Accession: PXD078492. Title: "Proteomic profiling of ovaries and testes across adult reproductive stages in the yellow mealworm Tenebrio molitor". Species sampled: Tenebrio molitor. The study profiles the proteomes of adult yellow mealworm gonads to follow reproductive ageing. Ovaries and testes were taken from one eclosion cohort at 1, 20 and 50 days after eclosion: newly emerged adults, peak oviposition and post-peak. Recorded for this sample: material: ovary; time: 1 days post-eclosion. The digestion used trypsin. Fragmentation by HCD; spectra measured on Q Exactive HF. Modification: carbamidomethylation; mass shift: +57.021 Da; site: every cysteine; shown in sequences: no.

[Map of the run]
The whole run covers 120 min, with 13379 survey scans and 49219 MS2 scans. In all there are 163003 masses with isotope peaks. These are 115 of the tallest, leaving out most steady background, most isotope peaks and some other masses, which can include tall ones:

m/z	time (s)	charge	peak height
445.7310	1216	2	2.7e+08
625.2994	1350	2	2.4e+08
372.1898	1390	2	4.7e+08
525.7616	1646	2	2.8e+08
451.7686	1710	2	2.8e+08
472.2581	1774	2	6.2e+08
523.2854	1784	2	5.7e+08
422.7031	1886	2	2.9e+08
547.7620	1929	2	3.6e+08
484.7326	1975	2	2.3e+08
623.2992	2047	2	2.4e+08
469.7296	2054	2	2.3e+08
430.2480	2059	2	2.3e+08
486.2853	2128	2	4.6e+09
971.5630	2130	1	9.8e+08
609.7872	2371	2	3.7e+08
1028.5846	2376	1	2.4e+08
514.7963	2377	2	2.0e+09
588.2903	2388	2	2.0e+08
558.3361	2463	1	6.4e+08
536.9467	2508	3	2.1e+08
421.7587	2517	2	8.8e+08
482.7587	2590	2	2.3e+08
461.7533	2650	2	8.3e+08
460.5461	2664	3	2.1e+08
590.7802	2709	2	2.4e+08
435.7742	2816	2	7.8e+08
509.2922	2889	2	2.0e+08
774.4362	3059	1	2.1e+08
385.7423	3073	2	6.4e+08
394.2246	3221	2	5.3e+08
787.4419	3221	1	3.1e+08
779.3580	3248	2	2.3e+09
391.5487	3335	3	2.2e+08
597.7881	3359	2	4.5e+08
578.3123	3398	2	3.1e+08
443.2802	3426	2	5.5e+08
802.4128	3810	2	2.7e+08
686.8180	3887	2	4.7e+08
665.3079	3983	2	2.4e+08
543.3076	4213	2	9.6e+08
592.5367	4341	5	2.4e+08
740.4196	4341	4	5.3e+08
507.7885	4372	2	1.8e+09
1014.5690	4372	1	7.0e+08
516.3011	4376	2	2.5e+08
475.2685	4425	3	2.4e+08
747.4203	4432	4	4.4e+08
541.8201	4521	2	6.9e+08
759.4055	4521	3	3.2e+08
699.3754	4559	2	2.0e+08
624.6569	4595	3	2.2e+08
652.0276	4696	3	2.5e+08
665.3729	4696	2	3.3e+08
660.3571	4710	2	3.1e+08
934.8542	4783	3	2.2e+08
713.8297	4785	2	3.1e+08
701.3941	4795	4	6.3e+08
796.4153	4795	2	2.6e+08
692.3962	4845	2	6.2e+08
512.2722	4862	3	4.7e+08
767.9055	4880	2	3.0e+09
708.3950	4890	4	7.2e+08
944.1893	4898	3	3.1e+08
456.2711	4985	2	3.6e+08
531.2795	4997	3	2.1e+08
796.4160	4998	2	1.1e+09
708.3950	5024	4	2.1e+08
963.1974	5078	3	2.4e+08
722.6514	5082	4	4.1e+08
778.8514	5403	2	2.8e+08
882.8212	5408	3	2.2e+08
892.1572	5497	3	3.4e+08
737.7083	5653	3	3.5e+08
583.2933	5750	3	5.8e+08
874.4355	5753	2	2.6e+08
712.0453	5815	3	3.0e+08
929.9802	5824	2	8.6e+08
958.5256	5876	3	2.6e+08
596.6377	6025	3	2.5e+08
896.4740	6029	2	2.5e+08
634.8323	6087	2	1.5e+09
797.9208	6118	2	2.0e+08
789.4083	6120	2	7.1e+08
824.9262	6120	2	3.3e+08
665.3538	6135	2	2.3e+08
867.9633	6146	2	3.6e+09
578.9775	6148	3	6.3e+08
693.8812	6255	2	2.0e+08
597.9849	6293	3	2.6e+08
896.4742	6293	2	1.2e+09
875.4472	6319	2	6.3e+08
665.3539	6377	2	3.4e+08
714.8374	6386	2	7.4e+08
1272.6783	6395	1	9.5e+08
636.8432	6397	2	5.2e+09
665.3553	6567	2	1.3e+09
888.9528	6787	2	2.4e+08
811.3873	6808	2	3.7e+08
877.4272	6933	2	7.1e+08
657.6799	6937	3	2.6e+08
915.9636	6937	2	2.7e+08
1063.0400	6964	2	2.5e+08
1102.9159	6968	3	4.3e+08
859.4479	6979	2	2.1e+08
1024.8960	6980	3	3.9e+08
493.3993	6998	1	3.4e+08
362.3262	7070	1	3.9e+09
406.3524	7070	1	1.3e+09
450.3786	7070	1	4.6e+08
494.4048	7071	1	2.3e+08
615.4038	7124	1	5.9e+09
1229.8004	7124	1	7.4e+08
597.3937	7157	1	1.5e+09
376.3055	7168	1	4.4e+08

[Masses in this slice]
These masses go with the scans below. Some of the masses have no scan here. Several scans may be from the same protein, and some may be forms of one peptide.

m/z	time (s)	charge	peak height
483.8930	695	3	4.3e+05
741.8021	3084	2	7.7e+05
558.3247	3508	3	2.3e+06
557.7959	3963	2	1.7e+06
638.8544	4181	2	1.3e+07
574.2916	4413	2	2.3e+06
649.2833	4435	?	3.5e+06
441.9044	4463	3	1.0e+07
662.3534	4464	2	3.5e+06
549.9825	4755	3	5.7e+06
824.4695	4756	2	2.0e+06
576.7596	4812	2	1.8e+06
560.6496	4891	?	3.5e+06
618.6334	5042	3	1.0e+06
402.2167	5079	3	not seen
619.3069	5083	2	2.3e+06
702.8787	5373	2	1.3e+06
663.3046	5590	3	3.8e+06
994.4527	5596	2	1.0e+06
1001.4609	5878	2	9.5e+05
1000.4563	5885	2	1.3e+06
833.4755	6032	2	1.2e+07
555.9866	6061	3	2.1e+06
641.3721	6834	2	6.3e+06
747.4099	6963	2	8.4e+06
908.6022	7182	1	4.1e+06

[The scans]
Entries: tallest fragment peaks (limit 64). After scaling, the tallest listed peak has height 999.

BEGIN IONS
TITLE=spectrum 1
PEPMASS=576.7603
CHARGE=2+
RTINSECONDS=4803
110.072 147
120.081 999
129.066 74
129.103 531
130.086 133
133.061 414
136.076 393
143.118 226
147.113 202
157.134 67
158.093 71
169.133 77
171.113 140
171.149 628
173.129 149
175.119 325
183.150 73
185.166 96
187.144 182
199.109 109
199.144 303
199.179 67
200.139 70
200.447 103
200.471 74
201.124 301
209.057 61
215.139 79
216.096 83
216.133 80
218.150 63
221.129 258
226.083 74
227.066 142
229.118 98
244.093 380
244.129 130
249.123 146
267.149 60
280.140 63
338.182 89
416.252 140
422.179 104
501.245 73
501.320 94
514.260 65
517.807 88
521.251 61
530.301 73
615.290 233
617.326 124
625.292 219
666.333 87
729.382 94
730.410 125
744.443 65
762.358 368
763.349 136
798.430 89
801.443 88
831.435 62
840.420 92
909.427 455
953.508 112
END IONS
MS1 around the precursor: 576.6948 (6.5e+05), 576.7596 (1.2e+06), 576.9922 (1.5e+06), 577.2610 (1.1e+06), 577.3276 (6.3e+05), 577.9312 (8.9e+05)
Fragment annotation: y1 +R 175.119 | y2 +Y 338.182 | y3 +Y 501.245 | y4 +N 615.290 | y5 +F 762.358 | y6 +F 909.427 | b2 +DQ 244.093 | y1-NH3 158.093 | b2-H2O 226.083 | b2-NH3 227.066 | a2 216.096 | immonium F 120.081 | immonium Y 136.076
Candidate peptides:
1. DQFFNYYR | confident, 99%

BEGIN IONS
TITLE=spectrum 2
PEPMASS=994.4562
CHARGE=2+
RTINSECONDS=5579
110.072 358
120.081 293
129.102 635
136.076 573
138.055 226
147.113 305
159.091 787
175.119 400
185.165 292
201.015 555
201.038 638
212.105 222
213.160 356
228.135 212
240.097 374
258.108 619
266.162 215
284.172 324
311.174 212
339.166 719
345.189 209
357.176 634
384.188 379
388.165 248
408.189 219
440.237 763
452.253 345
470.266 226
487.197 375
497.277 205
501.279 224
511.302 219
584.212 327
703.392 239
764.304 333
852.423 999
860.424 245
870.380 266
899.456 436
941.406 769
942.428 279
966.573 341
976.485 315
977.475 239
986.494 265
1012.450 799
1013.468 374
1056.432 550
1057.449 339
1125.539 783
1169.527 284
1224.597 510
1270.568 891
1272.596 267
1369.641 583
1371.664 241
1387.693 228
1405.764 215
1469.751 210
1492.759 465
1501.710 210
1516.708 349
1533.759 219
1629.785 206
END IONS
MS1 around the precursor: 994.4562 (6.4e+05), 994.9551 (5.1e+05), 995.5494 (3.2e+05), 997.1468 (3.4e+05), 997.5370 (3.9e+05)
Fragment annotation: y1 +K 147.113 | y2 +H 284.172 | y4 +QV 511.302 | y7 +PED 852.423 | y8 +C 1012.450 | y9 +I 1125.539 | y10 +V 1224.597 | y11 +Y 1387.693 | y12 +N 1501.710 | b5 487.197 | b7 +NY 764.304 | y1-H2O 129.102 | y2-H2O 266.162 | y11-H2O 1369.641 | b6-NH3 584.212 | immonium H 110.072 | immonium Y 136.076 | immonium W 159.091
Candidate peptides:
1. DGGWANYVICPEDQVHK | confident, 99%

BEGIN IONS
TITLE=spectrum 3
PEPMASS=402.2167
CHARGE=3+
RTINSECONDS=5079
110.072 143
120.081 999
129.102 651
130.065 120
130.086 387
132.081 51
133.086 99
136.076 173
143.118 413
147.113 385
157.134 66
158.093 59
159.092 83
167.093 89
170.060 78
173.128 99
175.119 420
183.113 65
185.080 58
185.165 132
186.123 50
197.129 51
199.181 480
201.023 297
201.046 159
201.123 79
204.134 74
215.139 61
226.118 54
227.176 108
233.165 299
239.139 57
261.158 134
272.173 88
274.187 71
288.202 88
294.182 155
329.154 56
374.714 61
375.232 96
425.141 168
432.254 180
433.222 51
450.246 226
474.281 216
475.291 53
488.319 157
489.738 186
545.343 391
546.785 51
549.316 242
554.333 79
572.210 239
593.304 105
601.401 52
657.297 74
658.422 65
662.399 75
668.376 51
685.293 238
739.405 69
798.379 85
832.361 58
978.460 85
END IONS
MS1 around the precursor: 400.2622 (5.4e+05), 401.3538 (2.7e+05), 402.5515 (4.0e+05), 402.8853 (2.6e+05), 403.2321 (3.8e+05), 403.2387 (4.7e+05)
Fragment annotation: none
Candidate peptides: no reliable match

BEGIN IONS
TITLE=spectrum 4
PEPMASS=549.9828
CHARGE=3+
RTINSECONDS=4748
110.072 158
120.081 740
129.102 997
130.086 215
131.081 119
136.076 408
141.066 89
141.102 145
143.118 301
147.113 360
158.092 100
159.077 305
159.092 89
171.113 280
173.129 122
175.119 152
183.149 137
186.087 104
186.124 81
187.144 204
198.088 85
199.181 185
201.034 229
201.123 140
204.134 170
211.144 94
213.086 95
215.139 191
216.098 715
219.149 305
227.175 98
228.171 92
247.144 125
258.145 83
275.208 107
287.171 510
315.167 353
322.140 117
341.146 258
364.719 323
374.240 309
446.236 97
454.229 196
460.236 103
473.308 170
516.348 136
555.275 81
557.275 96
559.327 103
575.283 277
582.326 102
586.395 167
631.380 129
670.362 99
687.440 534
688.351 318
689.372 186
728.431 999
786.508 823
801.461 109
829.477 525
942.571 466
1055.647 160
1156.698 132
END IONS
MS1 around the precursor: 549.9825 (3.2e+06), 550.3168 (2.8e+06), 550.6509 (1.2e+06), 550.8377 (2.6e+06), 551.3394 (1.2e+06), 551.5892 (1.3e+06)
Fragment annotation: y1 +K 147.113 | y2 +K 275.208 | y4 +QL 516.348 | y5 +D 631.380 | y6 +P 728.431 | y6++ 364.719 | y7 +T 829.477 | y8 +L 942.571 | y9 +L 1055.647 | y10 +T 1156.698 | b2 +LG 171.113 | y1-H2O 129.102 | y1-NH3 130.086 | b6-H2O 575.283 | a2 143.118 | internal GTG-H2O 198.088 | internal GTG 216.098 | internal TGY 322.140 | internal PDQ 341.146 | internal PDQL 454.229 | internal PDQLK 582.326 | immonium Y 136.076
Candidate peptides:
1. LGTGYTLLTPDQLKK | confident, 99%

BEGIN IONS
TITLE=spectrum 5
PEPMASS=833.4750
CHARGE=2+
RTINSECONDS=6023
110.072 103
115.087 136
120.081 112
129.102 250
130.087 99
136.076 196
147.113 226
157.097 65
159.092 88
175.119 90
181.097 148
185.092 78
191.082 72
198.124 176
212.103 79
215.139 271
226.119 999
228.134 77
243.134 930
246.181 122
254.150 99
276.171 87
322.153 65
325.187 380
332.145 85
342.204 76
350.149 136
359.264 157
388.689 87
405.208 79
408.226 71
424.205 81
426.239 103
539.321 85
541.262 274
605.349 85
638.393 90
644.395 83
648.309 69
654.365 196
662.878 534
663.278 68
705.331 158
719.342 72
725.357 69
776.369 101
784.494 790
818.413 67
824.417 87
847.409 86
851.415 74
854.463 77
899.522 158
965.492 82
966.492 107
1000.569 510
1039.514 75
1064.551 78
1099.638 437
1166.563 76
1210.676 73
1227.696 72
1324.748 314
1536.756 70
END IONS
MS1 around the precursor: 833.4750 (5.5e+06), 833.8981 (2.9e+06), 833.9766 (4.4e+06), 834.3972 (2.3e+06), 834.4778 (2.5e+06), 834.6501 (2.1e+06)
Fragment annotation: y1 +K 147.113 | y2 +V 246.181 | y3 +L 359.264 | y7 784.494 | y8 +D 899.522 | y9 +T 1000.569 | y10 +V 1099.638 | y11 +Q 1227.696 | y12 +P 1324.748 | y12++ 662.878 | b2 +LE 243.134 | b3 +V 342.204 | y1-H2O 129.102 | y1-NH3 130.087 | y11-NH3 1210.676 | y11-H2O++ 605.349 | y12-NH3++ 654.365 | a2 215.139 | internal PQ-CO 198.124 | internal PN 212.103 | internal PQ 226.119 | internal QV 228.134 | internal VPQ 325.187 | internal PQVT 426.239 | internal PNTIL 539.321 | internal PQVTD 541.262 | internal PNTILV 638.393
Candidate peptides:
1. LEVPQVTDPNTILVK | confident, 99%

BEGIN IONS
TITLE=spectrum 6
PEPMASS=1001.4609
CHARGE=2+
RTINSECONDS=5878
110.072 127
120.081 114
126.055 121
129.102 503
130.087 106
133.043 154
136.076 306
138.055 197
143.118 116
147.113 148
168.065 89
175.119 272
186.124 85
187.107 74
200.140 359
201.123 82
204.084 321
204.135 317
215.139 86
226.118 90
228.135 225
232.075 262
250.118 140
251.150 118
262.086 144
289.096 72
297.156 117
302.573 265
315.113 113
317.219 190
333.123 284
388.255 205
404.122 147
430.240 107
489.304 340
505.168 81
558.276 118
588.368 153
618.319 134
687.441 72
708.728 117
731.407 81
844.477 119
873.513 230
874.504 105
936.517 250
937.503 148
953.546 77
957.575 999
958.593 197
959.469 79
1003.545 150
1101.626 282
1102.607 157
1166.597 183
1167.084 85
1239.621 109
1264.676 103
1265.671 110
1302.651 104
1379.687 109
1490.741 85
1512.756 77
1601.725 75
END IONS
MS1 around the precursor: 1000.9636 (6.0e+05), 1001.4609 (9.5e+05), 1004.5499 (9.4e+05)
Fragment annotation: y1 +K 147.113 | y2 +G 204.135 | y3 +L 317.219 | y4 +A 388.255 | y5 +T 489.304 | y6 +V 588.368 | y7 +V 687.441 | y9 +GE 873.513 | y11 +VE 1101.626 | y12 +Y 1264.676 | y13 +D 1379.687 | b2 +CA 232.075 | b3 +T 333.123 | y1-H2O 129.102 | y1-NH3 130.087 | y2-H2O 186.124 | y2-NH3 187.107 | y14-NH3 1490.741 | b3-H2O 315.113 | a1 133.043 | a2 204.084 | internal CQD 404.122 | internal TCQD 505.168 | immonium Y 136.076 | y12 isotope 1265.671
Candidate peptides:
1. CATCQDYVEGEVVTALGK at M+2 | confident, 99%

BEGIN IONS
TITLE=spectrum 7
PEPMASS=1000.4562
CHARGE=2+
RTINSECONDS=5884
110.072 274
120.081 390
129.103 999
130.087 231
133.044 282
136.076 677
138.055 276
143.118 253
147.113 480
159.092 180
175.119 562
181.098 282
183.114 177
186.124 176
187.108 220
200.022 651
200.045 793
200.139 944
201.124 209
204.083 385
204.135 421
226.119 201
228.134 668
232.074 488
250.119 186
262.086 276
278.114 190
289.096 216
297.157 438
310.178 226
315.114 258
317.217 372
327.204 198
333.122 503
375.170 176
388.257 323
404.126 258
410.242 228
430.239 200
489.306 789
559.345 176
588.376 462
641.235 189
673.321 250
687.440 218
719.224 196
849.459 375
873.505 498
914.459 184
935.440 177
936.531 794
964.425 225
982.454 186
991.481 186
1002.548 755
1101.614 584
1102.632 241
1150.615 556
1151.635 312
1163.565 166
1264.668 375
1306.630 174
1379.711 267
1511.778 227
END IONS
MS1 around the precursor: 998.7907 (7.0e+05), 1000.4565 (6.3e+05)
Fragment annotation: y1 +K 147.113 | y2 +G 204.135 | y3 +L 317.217 | y4 +A 388.257 | y5 +T 489.306 | y6 +V 588.376 | y7 +V 687.440 | y9 +GE 873.505 | y10 +E 1002.548 | y11 +V 1101.614 | y12 +Y 1264.668 | y13 +D 1379.711 | b2 +CA 232.074 | b3 +T 333.122 | y1-H2O 129.103 | y1-NH3 130.087 | y2-H2O 186.124 | y2-NH3 187.108 | b3-H2O 315.114 | b6-NH3 719.224 | a1 133.044 | a2 204.083 | internal CQD 404.126 | immonium Y 136.076
Candidate peptides:
1. CATCQDYVEGEVVTALGK | confident, 99%

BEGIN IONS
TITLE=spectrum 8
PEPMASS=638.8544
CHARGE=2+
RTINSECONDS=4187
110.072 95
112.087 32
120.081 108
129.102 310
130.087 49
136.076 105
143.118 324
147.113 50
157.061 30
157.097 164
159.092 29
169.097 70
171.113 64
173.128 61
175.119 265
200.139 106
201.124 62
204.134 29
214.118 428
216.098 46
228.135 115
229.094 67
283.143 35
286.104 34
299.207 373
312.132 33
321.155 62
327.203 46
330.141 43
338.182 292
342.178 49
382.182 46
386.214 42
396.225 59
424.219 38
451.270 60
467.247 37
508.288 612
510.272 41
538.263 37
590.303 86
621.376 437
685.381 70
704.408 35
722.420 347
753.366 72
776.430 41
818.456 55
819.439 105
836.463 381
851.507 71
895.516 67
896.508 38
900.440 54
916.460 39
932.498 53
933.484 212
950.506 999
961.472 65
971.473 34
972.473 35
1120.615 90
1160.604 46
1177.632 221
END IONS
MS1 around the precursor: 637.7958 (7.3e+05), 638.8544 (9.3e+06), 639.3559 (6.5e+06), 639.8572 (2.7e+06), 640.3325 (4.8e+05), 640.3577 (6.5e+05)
Fragment annotation: y1 +R 175.119 | y2 +Y 338.182 | y3 +I 451.270 | y4 +G 508.288 | y5 +I 621.376 | y6 +T 722.420 | y7 +N 836.463 | y8 +N 950.506 | y10 +GI 1120.615 | y11 +G 1177.632 | b2 +VG 157.097 | b3 +G 214.118 | b4 +I 327.203 | y2-NH3 321.155 | y6-H2O 704.408 | y7-H2O 818.456 | y7-NH3 819.439 | y8-H2O 932.498 | y8-NH3 933.484 | y8-NH3++ 467.247 | y11-NH3 1160.604 | b5-NH3 424.219 | b6-NH3 538.263 | a2 129.102 | a4 299.207 | internal GI-CO 143.118 | internal GI 171.113 | internal IN-CO 200.139 | internal NT 216.098 | internal IN 228.135 | internal NN 229.094 | internal NNT-H2O 312.132 | internal NNT 330.141 | internal INN 342.178 | immonium R-NH3 112.087 | immonium Y 136.076
Candidate peptides:
1. VGGINNTIGIYR | confident, 99%

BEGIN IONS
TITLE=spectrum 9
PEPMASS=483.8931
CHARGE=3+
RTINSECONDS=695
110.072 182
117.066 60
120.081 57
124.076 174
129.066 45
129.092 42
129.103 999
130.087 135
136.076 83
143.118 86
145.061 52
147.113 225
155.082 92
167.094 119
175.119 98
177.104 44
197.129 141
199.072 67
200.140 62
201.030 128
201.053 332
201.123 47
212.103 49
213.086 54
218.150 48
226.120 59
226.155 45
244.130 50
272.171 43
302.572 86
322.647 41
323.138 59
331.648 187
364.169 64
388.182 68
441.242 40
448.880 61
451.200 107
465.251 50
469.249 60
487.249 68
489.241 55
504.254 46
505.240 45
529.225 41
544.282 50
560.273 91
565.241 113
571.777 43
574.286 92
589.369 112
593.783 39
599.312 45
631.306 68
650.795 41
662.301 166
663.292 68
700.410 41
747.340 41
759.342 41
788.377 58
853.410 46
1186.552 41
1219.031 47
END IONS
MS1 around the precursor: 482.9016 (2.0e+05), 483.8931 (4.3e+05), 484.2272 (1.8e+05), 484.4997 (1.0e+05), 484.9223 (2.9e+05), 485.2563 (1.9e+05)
Fragment annotation: y1 +K 147.113 | y3 +GC 364.169 | y4 +S 451.200 | y5 +N 565.241 | y6 +P 662.301 | y6++ 331.648 | b2 +SG 145.061 | b4 +DK 388.182 | b5 +V 487.249 | b5++ 244.130 | b6 +S 574.286 | b8 +VD 788.377 | y1-H2O 129.103 | y1-NH3 130.087 | y6-H2O++ 322.647 | y6-NH3++ 323.138 | b5-H2O 469.249 | a2 117.066
Candidate peptides:
1. SGDKVSVDPNSGCK | confident, 99%

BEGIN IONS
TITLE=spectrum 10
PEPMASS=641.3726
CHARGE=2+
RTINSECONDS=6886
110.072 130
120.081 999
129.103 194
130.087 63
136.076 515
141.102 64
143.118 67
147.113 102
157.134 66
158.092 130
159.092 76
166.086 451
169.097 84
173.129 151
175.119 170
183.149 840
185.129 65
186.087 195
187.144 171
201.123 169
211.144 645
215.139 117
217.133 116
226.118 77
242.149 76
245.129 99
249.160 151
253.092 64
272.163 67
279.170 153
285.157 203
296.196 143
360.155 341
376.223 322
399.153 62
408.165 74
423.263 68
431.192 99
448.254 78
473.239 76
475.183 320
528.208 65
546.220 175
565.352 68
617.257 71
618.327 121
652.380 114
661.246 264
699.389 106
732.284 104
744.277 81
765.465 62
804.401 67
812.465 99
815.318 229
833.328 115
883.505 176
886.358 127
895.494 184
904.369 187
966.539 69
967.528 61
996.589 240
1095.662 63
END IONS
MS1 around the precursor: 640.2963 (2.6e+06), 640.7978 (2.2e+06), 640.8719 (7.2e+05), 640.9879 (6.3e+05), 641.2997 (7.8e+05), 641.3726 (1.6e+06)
Fragment annotation: y1 +K 147.113 | y3 +YL 423.263 | y7 895.494 | y7++ 448.254 | y8 +A 966.539 | b2 +IS 201.123 | y1-H2O 129.103 | y1-NH3 130.087 | b3-H2O 296.196 | a2 173.129 | internal SIA 272.163 | internal PFD 360.155 | internal APFD 431.192 | internal PFDI 473.239 | immonium F 120.081 | immonium Y 136.076
Candidate peptides:
1. ISIAPFDIYLK at M+2 | leaning, 80%

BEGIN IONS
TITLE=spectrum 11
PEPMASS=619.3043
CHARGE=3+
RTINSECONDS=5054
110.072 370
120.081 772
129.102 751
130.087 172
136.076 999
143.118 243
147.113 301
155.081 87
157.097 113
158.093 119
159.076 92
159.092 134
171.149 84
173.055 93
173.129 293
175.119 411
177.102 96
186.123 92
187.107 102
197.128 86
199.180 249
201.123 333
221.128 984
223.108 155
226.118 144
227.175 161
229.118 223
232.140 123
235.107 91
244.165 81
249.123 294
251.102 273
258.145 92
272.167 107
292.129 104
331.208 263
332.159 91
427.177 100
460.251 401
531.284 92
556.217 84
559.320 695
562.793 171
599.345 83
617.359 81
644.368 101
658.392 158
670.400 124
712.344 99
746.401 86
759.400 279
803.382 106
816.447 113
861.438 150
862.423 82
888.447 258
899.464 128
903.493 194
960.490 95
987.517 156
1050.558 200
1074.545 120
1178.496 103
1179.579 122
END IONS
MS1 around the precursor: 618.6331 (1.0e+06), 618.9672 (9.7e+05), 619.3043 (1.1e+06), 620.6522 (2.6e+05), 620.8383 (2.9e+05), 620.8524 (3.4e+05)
Fragment annotation: y1 +R 175.119 | y2 +G 232.140 | y3 +V 331.208 | y4 +E 460.251 | y5 +V 559.320 | y6 +V 658.392 | y8 +GT 816.447 | y9 +S 903.493 | y10 +F 1050.558 | y15++ 803.382 | b2 +TF 249.123 | y1-NH3 158.093 | b3-H2O 332.159 | b11-H2O 1178.496 | a2 221.128 | internal VG-CO 129.102 | internal VG 157.097 | internal GT 159.076 | internal TV-CO 173.129 | internal TV 201.123 | internal VE 229.118 | internal FS 235.107 | internal GTV 258.145 | internal FSG 292.129 | internal TMGH 427.177 | immonium H 110.072 | immonium F 120.081
Candidate peptides:
1. TFTMGHEFSGTVVEVGR at M+2 | confident, 99%

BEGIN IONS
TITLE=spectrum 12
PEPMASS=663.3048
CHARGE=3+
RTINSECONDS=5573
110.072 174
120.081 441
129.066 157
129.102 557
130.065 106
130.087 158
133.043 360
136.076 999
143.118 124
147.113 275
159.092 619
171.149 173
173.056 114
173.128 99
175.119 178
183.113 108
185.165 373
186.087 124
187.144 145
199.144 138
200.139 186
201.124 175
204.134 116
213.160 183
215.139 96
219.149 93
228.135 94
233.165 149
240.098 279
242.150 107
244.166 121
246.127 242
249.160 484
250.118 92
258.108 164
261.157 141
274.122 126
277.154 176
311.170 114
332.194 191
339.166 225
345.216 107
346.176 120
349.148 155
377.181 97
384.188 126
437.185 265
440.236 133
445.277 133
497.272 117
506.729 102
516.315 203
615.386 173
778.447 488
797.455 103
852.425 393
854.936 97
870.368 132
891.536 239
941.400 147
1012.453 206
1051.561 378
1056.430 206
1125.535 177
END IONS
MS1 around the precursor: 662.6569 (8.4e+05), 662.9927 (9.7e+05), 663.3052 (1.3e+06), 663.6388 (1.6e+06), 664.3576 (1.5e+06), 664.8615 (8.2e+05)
Same neutral mass as scan 2, at another charge and at about the same time. The peaks in common include scan 2's y1, y7, y8 and y9.
Fragment annotation: y1 +K 147.113 | y7 852.425 | y8 +C 1012.453 | y8++ 506.729 | y9 +I 1125.535 | b2 +DG 173.056 | y1-H2O 129.102 | y1-NH3 130.087 | internal ANY 349.148 | internal NYV 377.181 | immonium H 110.072 | immonium C(cam) 133.043 | immonium Y 136.076 | immonium W 159.092
Candidate peptides:
1. DGGWANYVICPEDQVHK | fairly confident, 90%

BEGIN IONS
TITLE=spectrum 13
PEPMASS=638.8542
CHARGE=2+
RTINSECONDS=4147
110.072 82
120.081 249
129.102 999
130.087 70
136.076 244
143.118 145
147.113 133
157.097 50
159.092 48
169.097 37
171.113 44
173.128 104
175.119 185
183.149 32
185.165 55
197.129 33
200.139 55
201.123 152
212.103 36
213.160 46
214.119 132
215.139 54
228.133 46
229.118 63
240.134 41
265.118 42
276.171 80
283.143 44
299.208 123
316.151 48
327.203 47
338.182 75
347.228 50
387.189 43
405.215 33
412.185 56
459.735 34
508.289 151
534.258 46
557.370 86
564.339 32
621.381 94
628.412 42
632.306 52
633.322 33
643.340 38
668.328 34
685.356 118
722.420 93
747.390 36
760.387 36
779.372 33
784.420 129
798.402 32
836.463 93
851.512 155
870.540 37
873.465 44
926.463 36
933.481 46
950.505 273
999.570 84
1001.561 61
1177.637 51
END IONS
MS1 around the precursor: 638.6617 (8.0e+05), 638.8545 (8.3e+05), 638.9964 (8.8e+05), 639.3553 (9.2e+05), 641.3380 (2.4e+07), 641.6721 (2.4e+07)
The same precursor as scan 8. The peaks in common include scan 8's b4, y1, y2, y4, y6, y7, y8 and y11.
Fragment annotation: y1 +R 175.119 | y2 +Y 338.182 | y4 +GI 508.289 | y6 +TI 722.420 | y7 +N 836.463 | y8 +N 950.505 | y11 +GGI 1177.637 | b2 +VG 157.097 | b3 +G 214.119 | b4 +I 327.203 | y8-NH3 933.481 | a2 129.102 | a4 299.208 | internal GI-CO 143.118 | internal GI 171.113 | internal TI-H2O 197.129 | internal IN-CO 200.139 | internal TI 215.139 | internal IN 228.133 | immonium Y 136.076
Candidate peptides:
1. VGGINNTIGIYR | confident, 99%

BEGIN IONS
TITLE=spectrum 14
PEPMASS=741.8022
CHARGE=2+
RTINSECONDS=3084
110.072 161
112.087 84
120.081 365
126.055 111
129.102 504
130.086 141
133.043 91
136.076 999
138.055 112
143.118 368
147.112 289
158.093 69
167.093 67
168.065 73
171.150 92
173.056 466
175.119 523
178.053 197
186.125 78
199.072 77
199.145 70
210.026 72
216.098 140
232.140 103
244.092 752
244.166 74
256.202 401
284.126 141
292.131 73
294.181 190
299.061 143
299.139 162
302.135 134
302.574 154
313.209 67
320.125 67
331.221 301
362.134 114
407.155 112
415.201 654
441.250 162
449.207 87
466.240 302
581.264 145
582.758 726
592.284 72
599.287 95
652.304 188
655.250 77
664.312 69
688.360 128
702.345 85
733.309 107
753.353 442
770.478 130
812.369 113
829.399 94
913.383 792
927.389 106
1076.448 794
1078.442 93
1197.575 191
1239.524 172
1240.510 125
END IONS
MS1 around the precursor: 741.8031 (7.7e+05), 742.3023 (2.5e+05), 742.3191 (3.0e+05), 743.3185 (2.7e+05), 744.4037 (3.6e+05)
Fragment annotation: y1 +R 175.119 | y3 +YQ 466.240 | y4 +D 581.264 | y5 +A 652.304 | y6 +T 753.353 | y7 +C 913.383 | y8 +Y 1076.448 | b2 +DG 173.056 | b3 +A 244.092 | b4 +Y 407.155 | y1-NH3 158.093 | a3 216.098 | internal YQ 292.131 | immonium R-NH3 112.087 | immonium C(cam) 133.043 | immonium Y 136.076
Candidate peptides:
1. DGAYYCTADYQR | confident, 99%

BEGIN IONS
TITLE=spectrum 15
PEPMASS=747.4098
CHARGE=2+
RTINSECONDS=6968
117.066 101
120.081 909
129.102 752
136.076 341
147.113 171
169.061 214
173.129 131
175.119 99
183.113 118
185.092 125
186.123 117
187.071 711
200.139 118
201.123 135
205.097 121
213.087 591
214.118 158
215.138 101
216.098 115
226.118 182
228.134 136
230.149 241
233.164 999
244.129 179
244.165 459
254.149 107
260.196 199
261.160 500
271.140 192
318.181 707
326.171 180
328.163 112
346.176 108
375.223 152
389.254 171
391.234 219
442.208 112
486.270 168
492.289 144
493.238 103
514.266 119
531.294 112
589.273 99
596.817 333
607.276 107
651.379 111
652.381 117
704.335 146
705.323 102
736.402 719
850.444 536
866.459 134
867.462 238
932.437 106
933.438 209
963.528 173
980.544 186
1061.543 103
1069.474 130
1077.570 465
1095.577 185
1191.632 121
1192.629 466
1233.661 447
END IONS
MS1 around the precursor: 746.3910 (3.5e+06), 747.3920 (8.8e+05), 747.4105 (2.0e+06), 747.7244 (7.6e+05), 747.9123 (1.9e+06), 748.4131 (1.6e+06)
Fragment annotation: y1 +K 147.113 | y2 +P 244.165 | y3 +F 391.234 | y6 +PFT 736.402 | y7 +N 850.444 | y8 +I 963.528 | y9 +N 1077.570 | y11 +GV 1233.661 | b2 +IF 261.160 | b3 +G 318.181 | b5 +VN 531.294 | y1-H2O 129.102 | b5-NH3 514.266 | a2 233.164 | internal VN-CO 186.123 | internal NI-CO 200.139 | internal FG 205.097 | internal VN 214.118 | internal NI 228.134 | internal GVN 271.140 | internal PFT-H2O 328.163 | internal PFT 346.176 | immonium F 120.081
Candidate peptides:
1. IFGVNINPFTFPK | confident, 99%

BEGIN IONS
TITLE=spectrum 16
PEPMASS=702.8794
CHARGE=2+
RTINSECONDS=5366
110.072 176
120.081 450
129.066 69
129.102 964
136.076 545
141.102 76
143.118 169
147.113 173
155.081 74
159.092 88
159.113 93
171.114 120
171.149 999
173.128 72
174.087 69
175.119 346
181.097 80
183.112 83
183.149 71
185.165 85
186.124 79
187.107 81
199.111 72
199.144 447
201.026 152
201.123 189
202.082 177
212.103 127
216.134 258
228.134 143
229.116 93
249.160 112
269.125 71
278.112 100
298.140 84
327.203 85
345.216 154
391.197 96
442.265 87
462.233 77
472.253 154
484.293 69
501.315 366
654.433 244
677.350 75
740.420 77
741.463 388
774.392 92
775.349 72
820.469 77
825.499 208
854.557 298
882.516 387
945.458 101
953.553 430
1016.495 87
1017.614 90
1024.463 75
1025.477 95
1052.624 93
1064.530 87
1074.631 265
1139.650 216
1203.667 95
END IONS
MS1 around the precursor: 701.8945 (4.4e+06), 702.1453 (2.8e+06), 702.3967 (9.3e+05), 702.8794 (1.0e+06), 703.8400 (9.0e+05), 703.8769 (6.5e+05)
Fragment annotation: y1 +R 175.119 | y6 654.433 | y7 +S 741.463 | y8 +L 854.557 | y9 +Y 1017.614 | y10 +G 1074.631 | y11 +E 1203.667 | b2 +NS 202.082 | a2 174.087 | immonium Y 136.076
Candidate peptides:
1. NSEGYLSPLVAVR | confident, 99%

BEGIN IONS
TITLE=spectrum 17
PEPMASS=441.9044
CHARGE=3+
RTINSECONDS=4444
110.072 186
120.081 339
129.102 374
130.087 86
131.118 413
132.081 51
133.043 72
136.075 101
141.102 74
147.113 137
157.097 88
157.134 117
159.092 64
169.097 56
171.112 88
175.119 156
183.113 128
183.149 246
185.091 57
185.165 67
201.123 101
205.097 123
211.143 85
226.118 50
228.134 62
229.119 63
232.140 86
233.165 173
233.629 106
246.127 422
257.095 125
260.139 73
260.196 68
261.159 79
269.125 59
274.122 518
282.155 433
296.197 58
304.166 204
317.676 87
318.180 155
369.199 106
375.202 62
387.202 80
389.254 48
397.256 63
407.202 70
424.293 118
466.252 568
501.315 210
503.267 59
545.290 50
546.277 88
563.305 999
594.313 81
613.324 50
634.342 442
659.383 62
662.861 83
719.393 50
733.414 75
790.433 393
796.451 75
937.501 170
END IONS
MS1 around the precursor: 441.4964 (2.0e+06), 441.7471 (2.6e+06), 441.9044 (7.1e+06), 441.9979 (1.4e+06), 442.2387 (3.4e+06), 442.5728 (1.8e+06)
Fragment annotation: y1 +R 175.119 | y2 +G 232.140 | y3 +H 369.199 | y4 +P 466.252 | y4++ 233.629 | y5 +P 563.305 | y5++ 282.155 | y6 +A 634.342 | y6++ 317.676 | y7 +V 733.414 | y8 +G 790.433 | y9 +F 937.501 | b2 +LC 274.122 | b3 +I 387.202 | y5-NH3 546.277 | a2 246.127 | internal GV-CO 129.102 | internal AP-CO 141.102 | internal GV 157.097 | internal AP 169.097 | internal VA 171.112 | internal FG 205.097 | internal GVA 228.134 | internal IF-CO 233.165 | internal IF 261.159 | internal FGV 304.166 | internal IFG 318.180 | internal FGVA 375.202 | immonium H 110.072 | immonium F 120.081 | immonium C(cam) 133.043
Candidate peptides:
1. LCIFGVAPPHGR | confident, 99%

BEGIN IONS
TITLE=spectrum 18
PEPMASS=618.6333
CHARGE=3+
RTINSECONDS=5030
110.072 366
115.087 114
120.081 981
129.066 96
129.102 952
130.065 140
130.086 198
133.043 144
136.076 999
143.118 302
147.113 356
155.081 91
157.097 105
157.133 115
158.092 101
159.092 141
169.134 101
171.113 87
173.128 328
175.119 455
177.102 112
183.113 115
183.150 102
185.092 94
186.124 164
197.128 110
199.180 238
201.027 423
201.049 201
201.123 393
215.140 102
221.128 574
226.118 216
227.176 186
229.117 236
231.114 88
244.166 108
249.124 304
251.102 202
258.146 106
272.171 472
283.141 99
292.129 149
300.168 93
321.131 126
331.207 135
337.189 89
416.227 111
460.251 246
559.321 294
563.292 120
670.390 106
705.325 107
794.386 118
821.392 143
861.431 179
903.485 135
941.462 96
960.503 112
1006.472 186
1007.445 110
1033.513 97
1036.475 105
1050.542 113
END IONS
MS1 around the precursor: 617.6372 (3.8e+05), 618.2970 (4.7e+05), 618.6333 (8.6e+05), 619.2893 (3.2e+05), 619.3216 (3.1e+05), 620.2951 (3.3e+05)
Fragment annotation: y1 +R 175.119 | y3 +VG 331.207 | y4 +E 460.251 | y5 +V 559.321 | y9 903.485 | y10 +F 1050.542 | b2 +TF 249.124 | y1-NH3 158.092 | y10-NH3 1033.513 | y15-H2O++ 794.386 | b2-H2O 231.114 | a2 221.128 | internal GTV 258.146 | internal FSG 292.129 | immonium H 110.072 | immonium F 120.081
Candidate peptides:
1. TFTMGHEFSGTVVEVGR | fairly confident, 90%

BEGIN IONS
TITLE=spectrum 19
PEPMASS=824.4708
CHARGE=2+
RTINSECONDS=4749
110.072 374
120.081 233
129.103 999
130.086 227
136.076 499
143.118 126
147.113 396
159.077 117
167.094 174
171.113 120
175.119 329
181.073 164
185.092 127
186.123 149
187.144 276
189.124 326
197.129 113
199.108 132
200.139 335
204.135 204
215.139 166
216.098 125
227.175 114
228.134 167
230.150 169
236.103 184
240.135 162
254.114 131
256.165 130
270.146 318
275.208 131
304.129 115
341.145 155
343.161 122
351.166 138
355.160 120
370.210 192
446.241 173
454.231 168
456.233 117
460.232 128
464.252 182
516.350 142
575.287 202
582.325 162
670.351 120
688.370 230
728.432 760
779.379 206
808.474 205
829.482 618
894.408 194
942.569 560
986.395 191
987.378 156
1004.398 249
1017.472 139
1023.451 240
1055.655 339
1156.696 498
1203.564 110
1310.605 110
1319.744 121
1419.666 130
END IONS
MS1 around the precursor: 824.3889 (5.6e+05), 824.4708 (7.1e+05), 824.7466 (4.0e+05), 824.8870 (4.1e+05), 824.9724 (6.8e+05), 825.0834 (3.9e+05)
Same neutral mass as scan 4, at another charge and at about the same time. Shared peaks include that scan's y1, y2, y4, y6, y7, y8, y9 and y10.
Fragment annotation: y1 +K 147.113 | y2 +K 275.208 | y4 +QL 516.350 | y6 +PD 728.432 | y7 +T 829.482 | y8 +L 942.569 | y9 +L 1055.655 | y10 +T 1156.696 | b2 +LG 171.113 | y1-H2O 129.103 | y1-NH3 130.086 | b6-H2O 575.287 | b7-H2O 688.370 | a2 143.118 | internal GTG 216.098 | internal PDQ 341.145 | internal PDQL 454.231 | internal PDQLK 582.325 | immonium Y 136.076
Candidate peptides:
1. LGTGYTLLTPDQLKK | confident, 99%

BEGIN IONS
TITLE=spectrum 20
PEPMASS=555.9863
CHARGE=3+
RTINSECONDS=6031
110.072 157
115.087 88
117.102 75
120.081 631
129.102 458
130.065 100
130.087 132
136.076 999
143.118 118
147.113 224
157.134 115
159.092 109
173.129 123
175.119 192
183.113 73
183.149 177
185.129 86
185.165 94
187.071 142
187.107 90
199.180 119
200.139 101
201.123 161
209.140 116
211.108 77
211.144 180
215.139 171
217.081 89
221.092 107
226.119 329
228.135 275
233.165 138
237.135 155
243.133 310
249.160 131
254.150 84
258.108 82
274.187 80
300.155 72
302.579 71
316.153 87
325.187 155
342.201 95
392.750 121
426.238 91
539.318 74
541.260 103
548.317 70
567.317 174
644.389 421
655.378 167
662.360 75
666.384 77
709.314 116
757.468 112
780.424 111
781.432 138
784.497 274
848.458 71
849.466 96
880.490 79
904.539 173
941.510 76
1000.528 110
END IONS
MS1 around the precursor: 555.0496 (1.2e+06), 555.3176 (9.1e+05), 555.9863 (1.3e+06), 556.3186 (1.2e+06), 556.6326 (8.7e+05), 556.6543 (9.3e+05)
The same neutral mass as scan 5, at another charge and at about the same time. Recurring here: that scan's b2, b3, y1 and y7.
Fragment annotation: y1 +K 147.113 | y7 784.497 | y7++ 392.750 | b2 +LE 243.133 | b3 +V 342.201 | b5 +PQ 567.317 | b6 +V 666.384 | y1-H2O 129.102 | y1-NH3 130.087 | a2 215.139 | a5 539.318
Candidate peptides:
1. LEVPQVTDPNTILVK | fairly confident, 90%

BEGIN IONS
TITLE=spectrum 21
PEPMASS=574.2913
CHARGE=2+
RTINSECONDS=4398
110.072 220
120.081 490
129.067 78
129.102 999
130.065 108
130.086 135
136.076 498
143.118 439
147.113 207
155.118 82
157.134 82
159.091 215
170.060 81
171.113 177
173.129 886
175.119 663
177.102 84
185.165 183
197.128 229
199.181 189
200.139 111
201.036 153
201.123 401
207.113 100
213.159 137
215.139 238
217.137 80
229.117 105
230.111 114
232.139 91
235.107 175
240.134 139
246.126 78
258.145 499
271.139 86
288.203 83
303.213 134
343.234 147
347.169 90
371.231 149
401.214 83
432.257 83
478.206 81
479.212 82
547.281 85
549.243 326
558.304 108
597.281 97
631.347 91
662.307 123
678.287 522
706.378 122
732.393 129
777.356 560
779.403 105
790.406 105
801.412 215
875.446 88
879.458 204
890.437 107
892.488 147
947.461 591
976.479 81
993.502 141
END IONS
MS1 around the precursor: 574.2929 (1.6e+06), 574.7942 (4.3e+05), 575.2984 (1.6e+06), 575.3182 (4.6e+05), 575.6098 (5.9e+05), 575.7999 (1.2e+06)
Fragment annotation: y1 +R 175.119 | y3 +GD 347.169 | y4 +M 478.206 | y5 +A 549.243 | y6 +E 678.287 | y7 +V 777.356 | y8 +L 890.437 | y9 +G 947.461 | b2 +SL 201.123 | b3 +G 258.145 | b4 +L 371.231 | b8 801.412 | b3-H2O 240.134 | a2 173.129 | a4 343.234
Candidate peptides:
1. SLGLVEAMGDR | confident, 99%

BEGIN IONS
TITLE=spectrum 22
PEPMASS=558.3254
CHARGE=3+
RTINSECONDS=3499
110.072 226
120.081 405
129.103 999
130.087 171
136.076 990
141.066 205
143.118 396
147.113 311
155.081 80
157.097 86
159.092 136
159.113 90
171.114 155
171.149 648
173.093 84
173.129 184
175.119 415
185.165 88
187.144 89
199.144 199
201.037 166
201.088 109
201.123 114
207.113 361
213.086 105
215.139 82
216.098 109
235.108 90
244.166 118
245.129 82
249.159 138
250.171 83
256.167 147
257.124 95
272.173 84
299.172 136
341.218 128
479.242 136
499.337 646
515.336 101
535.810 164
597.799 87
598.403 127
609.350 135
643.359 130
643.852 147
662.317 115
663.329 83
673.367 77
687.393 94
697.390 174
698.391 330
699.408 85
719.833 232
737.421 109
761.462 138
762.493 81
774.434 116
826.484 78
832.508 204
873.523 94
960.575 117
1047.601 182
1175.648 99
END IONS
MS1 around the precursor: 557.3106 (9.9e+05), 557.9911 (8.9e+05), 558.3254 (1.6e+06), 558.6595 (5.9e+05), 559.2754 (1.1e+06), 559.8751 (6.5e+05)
Fragment annotation: y1 +R 175.119 | y4 +PVK 499.337 | y4++ 250.171 | y5 +V 598.403 | y6 +Y 761.462 | y7 +A 832.508 | y8 +Q 960.575 | y9 +S 1047.601 | y10 +Q 1175.648 | y13++ +GIQ 737.421 | b2 +VV 199.144 | b3 +G 256.167 | y11-H2O++ 643.359 | y11-NH3++ 643.852 | a2 171.149 | internal GIQ 299.172 | immonium Y 136.076
Candidate peptides:
1. VVGIQQSQAYVPVKR at M+1 | fairly confident, 90%

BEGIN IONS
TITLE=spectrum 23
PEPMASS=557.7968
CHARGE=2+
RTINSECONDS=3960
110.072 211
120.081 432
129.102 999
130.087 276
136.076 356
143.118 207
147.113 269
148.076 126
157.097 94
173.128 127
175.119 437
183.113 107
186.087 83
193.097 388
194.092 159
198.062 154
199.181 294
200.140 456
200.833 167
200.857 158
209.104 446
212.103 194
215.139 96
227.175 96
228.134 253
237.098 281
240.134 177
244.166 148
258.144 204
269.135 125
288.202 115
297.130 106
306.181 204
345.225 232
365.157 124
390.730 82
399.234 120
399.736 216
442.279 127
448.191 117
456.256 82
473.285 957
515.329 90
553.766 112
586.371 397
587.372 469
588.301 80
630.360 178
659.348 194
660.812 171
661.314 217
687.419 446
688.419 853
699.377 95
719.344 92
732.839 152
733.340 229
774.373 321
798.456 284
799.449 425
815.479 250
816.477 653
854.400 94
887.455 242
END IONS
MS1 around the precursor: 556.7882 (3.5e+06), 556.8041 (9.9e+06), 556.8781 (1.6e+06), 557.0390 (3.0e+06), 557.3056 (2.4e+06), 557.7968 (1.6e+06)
Fragment annotation: y1 +R 175.119 | y2 +L 288.202 | y3 +G 345.225 | y7 659.348 | y8 +D 774.373 | y9 +I 887.455 | b2 +NL 228.134 | a2 200.140
Candidate peptides:
1. NLIDAGADGLR | fairly confident, 90%

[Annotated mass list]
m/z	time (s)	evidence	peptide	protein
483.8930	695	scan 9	SGDKVSVDPNSGCK	Uncharacterized protein (A0A8J6HA95)
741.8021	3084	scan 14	DGAYYCTADYQR	LIM zinc-binding domain-containing protein (A0A8J6LQQ4)
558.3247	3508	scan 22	VVGIQQSQAYVPVKR at M+1	-
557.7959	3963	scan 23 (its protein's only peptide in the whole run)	NLIDAGADGLR	Inosine-5'-monophosphate dehydrogenase (A0A8J6HTH7) (rests on one peptide)
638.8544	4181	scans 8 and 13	VGGINNTIGIYR	Uncharacterized protein (A0A8J6HA95)
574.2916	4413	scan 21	SLGLVEAMGDR	Uncharacterized protein (A0A8J6HA95)
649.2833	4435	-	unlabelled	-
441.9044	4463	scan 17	LCIFGVAPPHGR	Uncharacterized protein (A0A8J6HA95)
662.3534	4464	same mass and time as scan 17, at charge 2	LCIFGVAPPHGR	Uncharacterized protein (A0A8J6HA95)
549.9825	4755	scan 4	LGTGYTLLTPDQLKK	Uncharacterized protein (A0A8J6HA95)
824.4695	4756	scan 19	LGTGYTLLTPDQLKK	Uncharacterized protein (A0A8J6HA95)
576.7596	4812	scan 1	DQFFNYYR	Sodium/potassium-transporting ATPase subunit beta-2 (A0A8J6HIQ0)
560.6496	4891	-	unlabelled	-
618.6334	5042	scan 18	TFTMGHEFSGTVVEVGR	Uncharacterized protein (A0A8J6HA95)
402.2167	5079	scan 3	unlabelled	-
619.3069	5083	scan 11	TFTMGHEFSGTVVEVGR at M+2	Uncharacterized protein (A0A8J6HA95)
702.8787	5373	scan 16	NSEGYLSPLVAVR	Sodium/potassium-transporting ATPase subunit beta-2 (A0A8J6HIQ0)
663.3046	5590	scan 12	DGGWANYVICPEDQVHK	Uncharacterized protein (A0A8J6HA95)
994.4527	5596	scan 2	DGGWANYVICPEDQVHK	Uncharacterized protein (A0A8J6HA95)
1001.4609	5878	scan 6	CATCQDYVEGEVVTALGK at M+2	LIM zinc-binding domain-containing protein (A0A8J6LQQ4)
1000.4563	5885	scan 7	CATCQDYVEGEVVTALGK	LIM zinc-binding domain-containing protein (A0A8J6LQQ4)
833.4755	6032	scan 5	LEVPQVTDPNTILVK	Uncharacterized protein (A0A8J6HA95)
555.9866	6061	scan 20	LEVPQVTDPNTILVK	Uncharacterized protein (A0A8J6HA95)
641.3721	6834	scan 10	ISIAPFDIYLK at M+2 (uncertain)	Uncharacterized protein (A0A8J6HA95), if the peptide is right
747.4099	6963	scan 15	IFGVNINPFTFPK	Uncharacterized protein (A0A8J6HA95)
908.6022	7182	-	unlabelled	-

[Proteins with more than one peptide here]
- Scans 1 and 16: 2 peptides of Sodium/potassium-transporting ATPase subunit beta-2 (GEV33_003301, A0A8J6HIQ0). These scans cover residues 133-140 and 226-238 of its 558 residues.
- Scans 2, 4, 5, 8, 9, 11, 12, 13, 15, 17, 18, 19, 20 and 21: 9 peptides of Uncharacterized protein (GEV33_011695, A0A8J6HA95). These scans cover residues 18-32, 57-73, 80-93, 108-136, 211-225, 261-272 and 287-310 of its 718 residues. Scan 10 may belong here too.
- Scans 6, 7 and 14: 2 peptides of LIM zinc-binding domain-containing protein (GEV33_000860, A0A8J6LQQ4). These scans cover residues 54-65 and 71-88 of its 147 residues.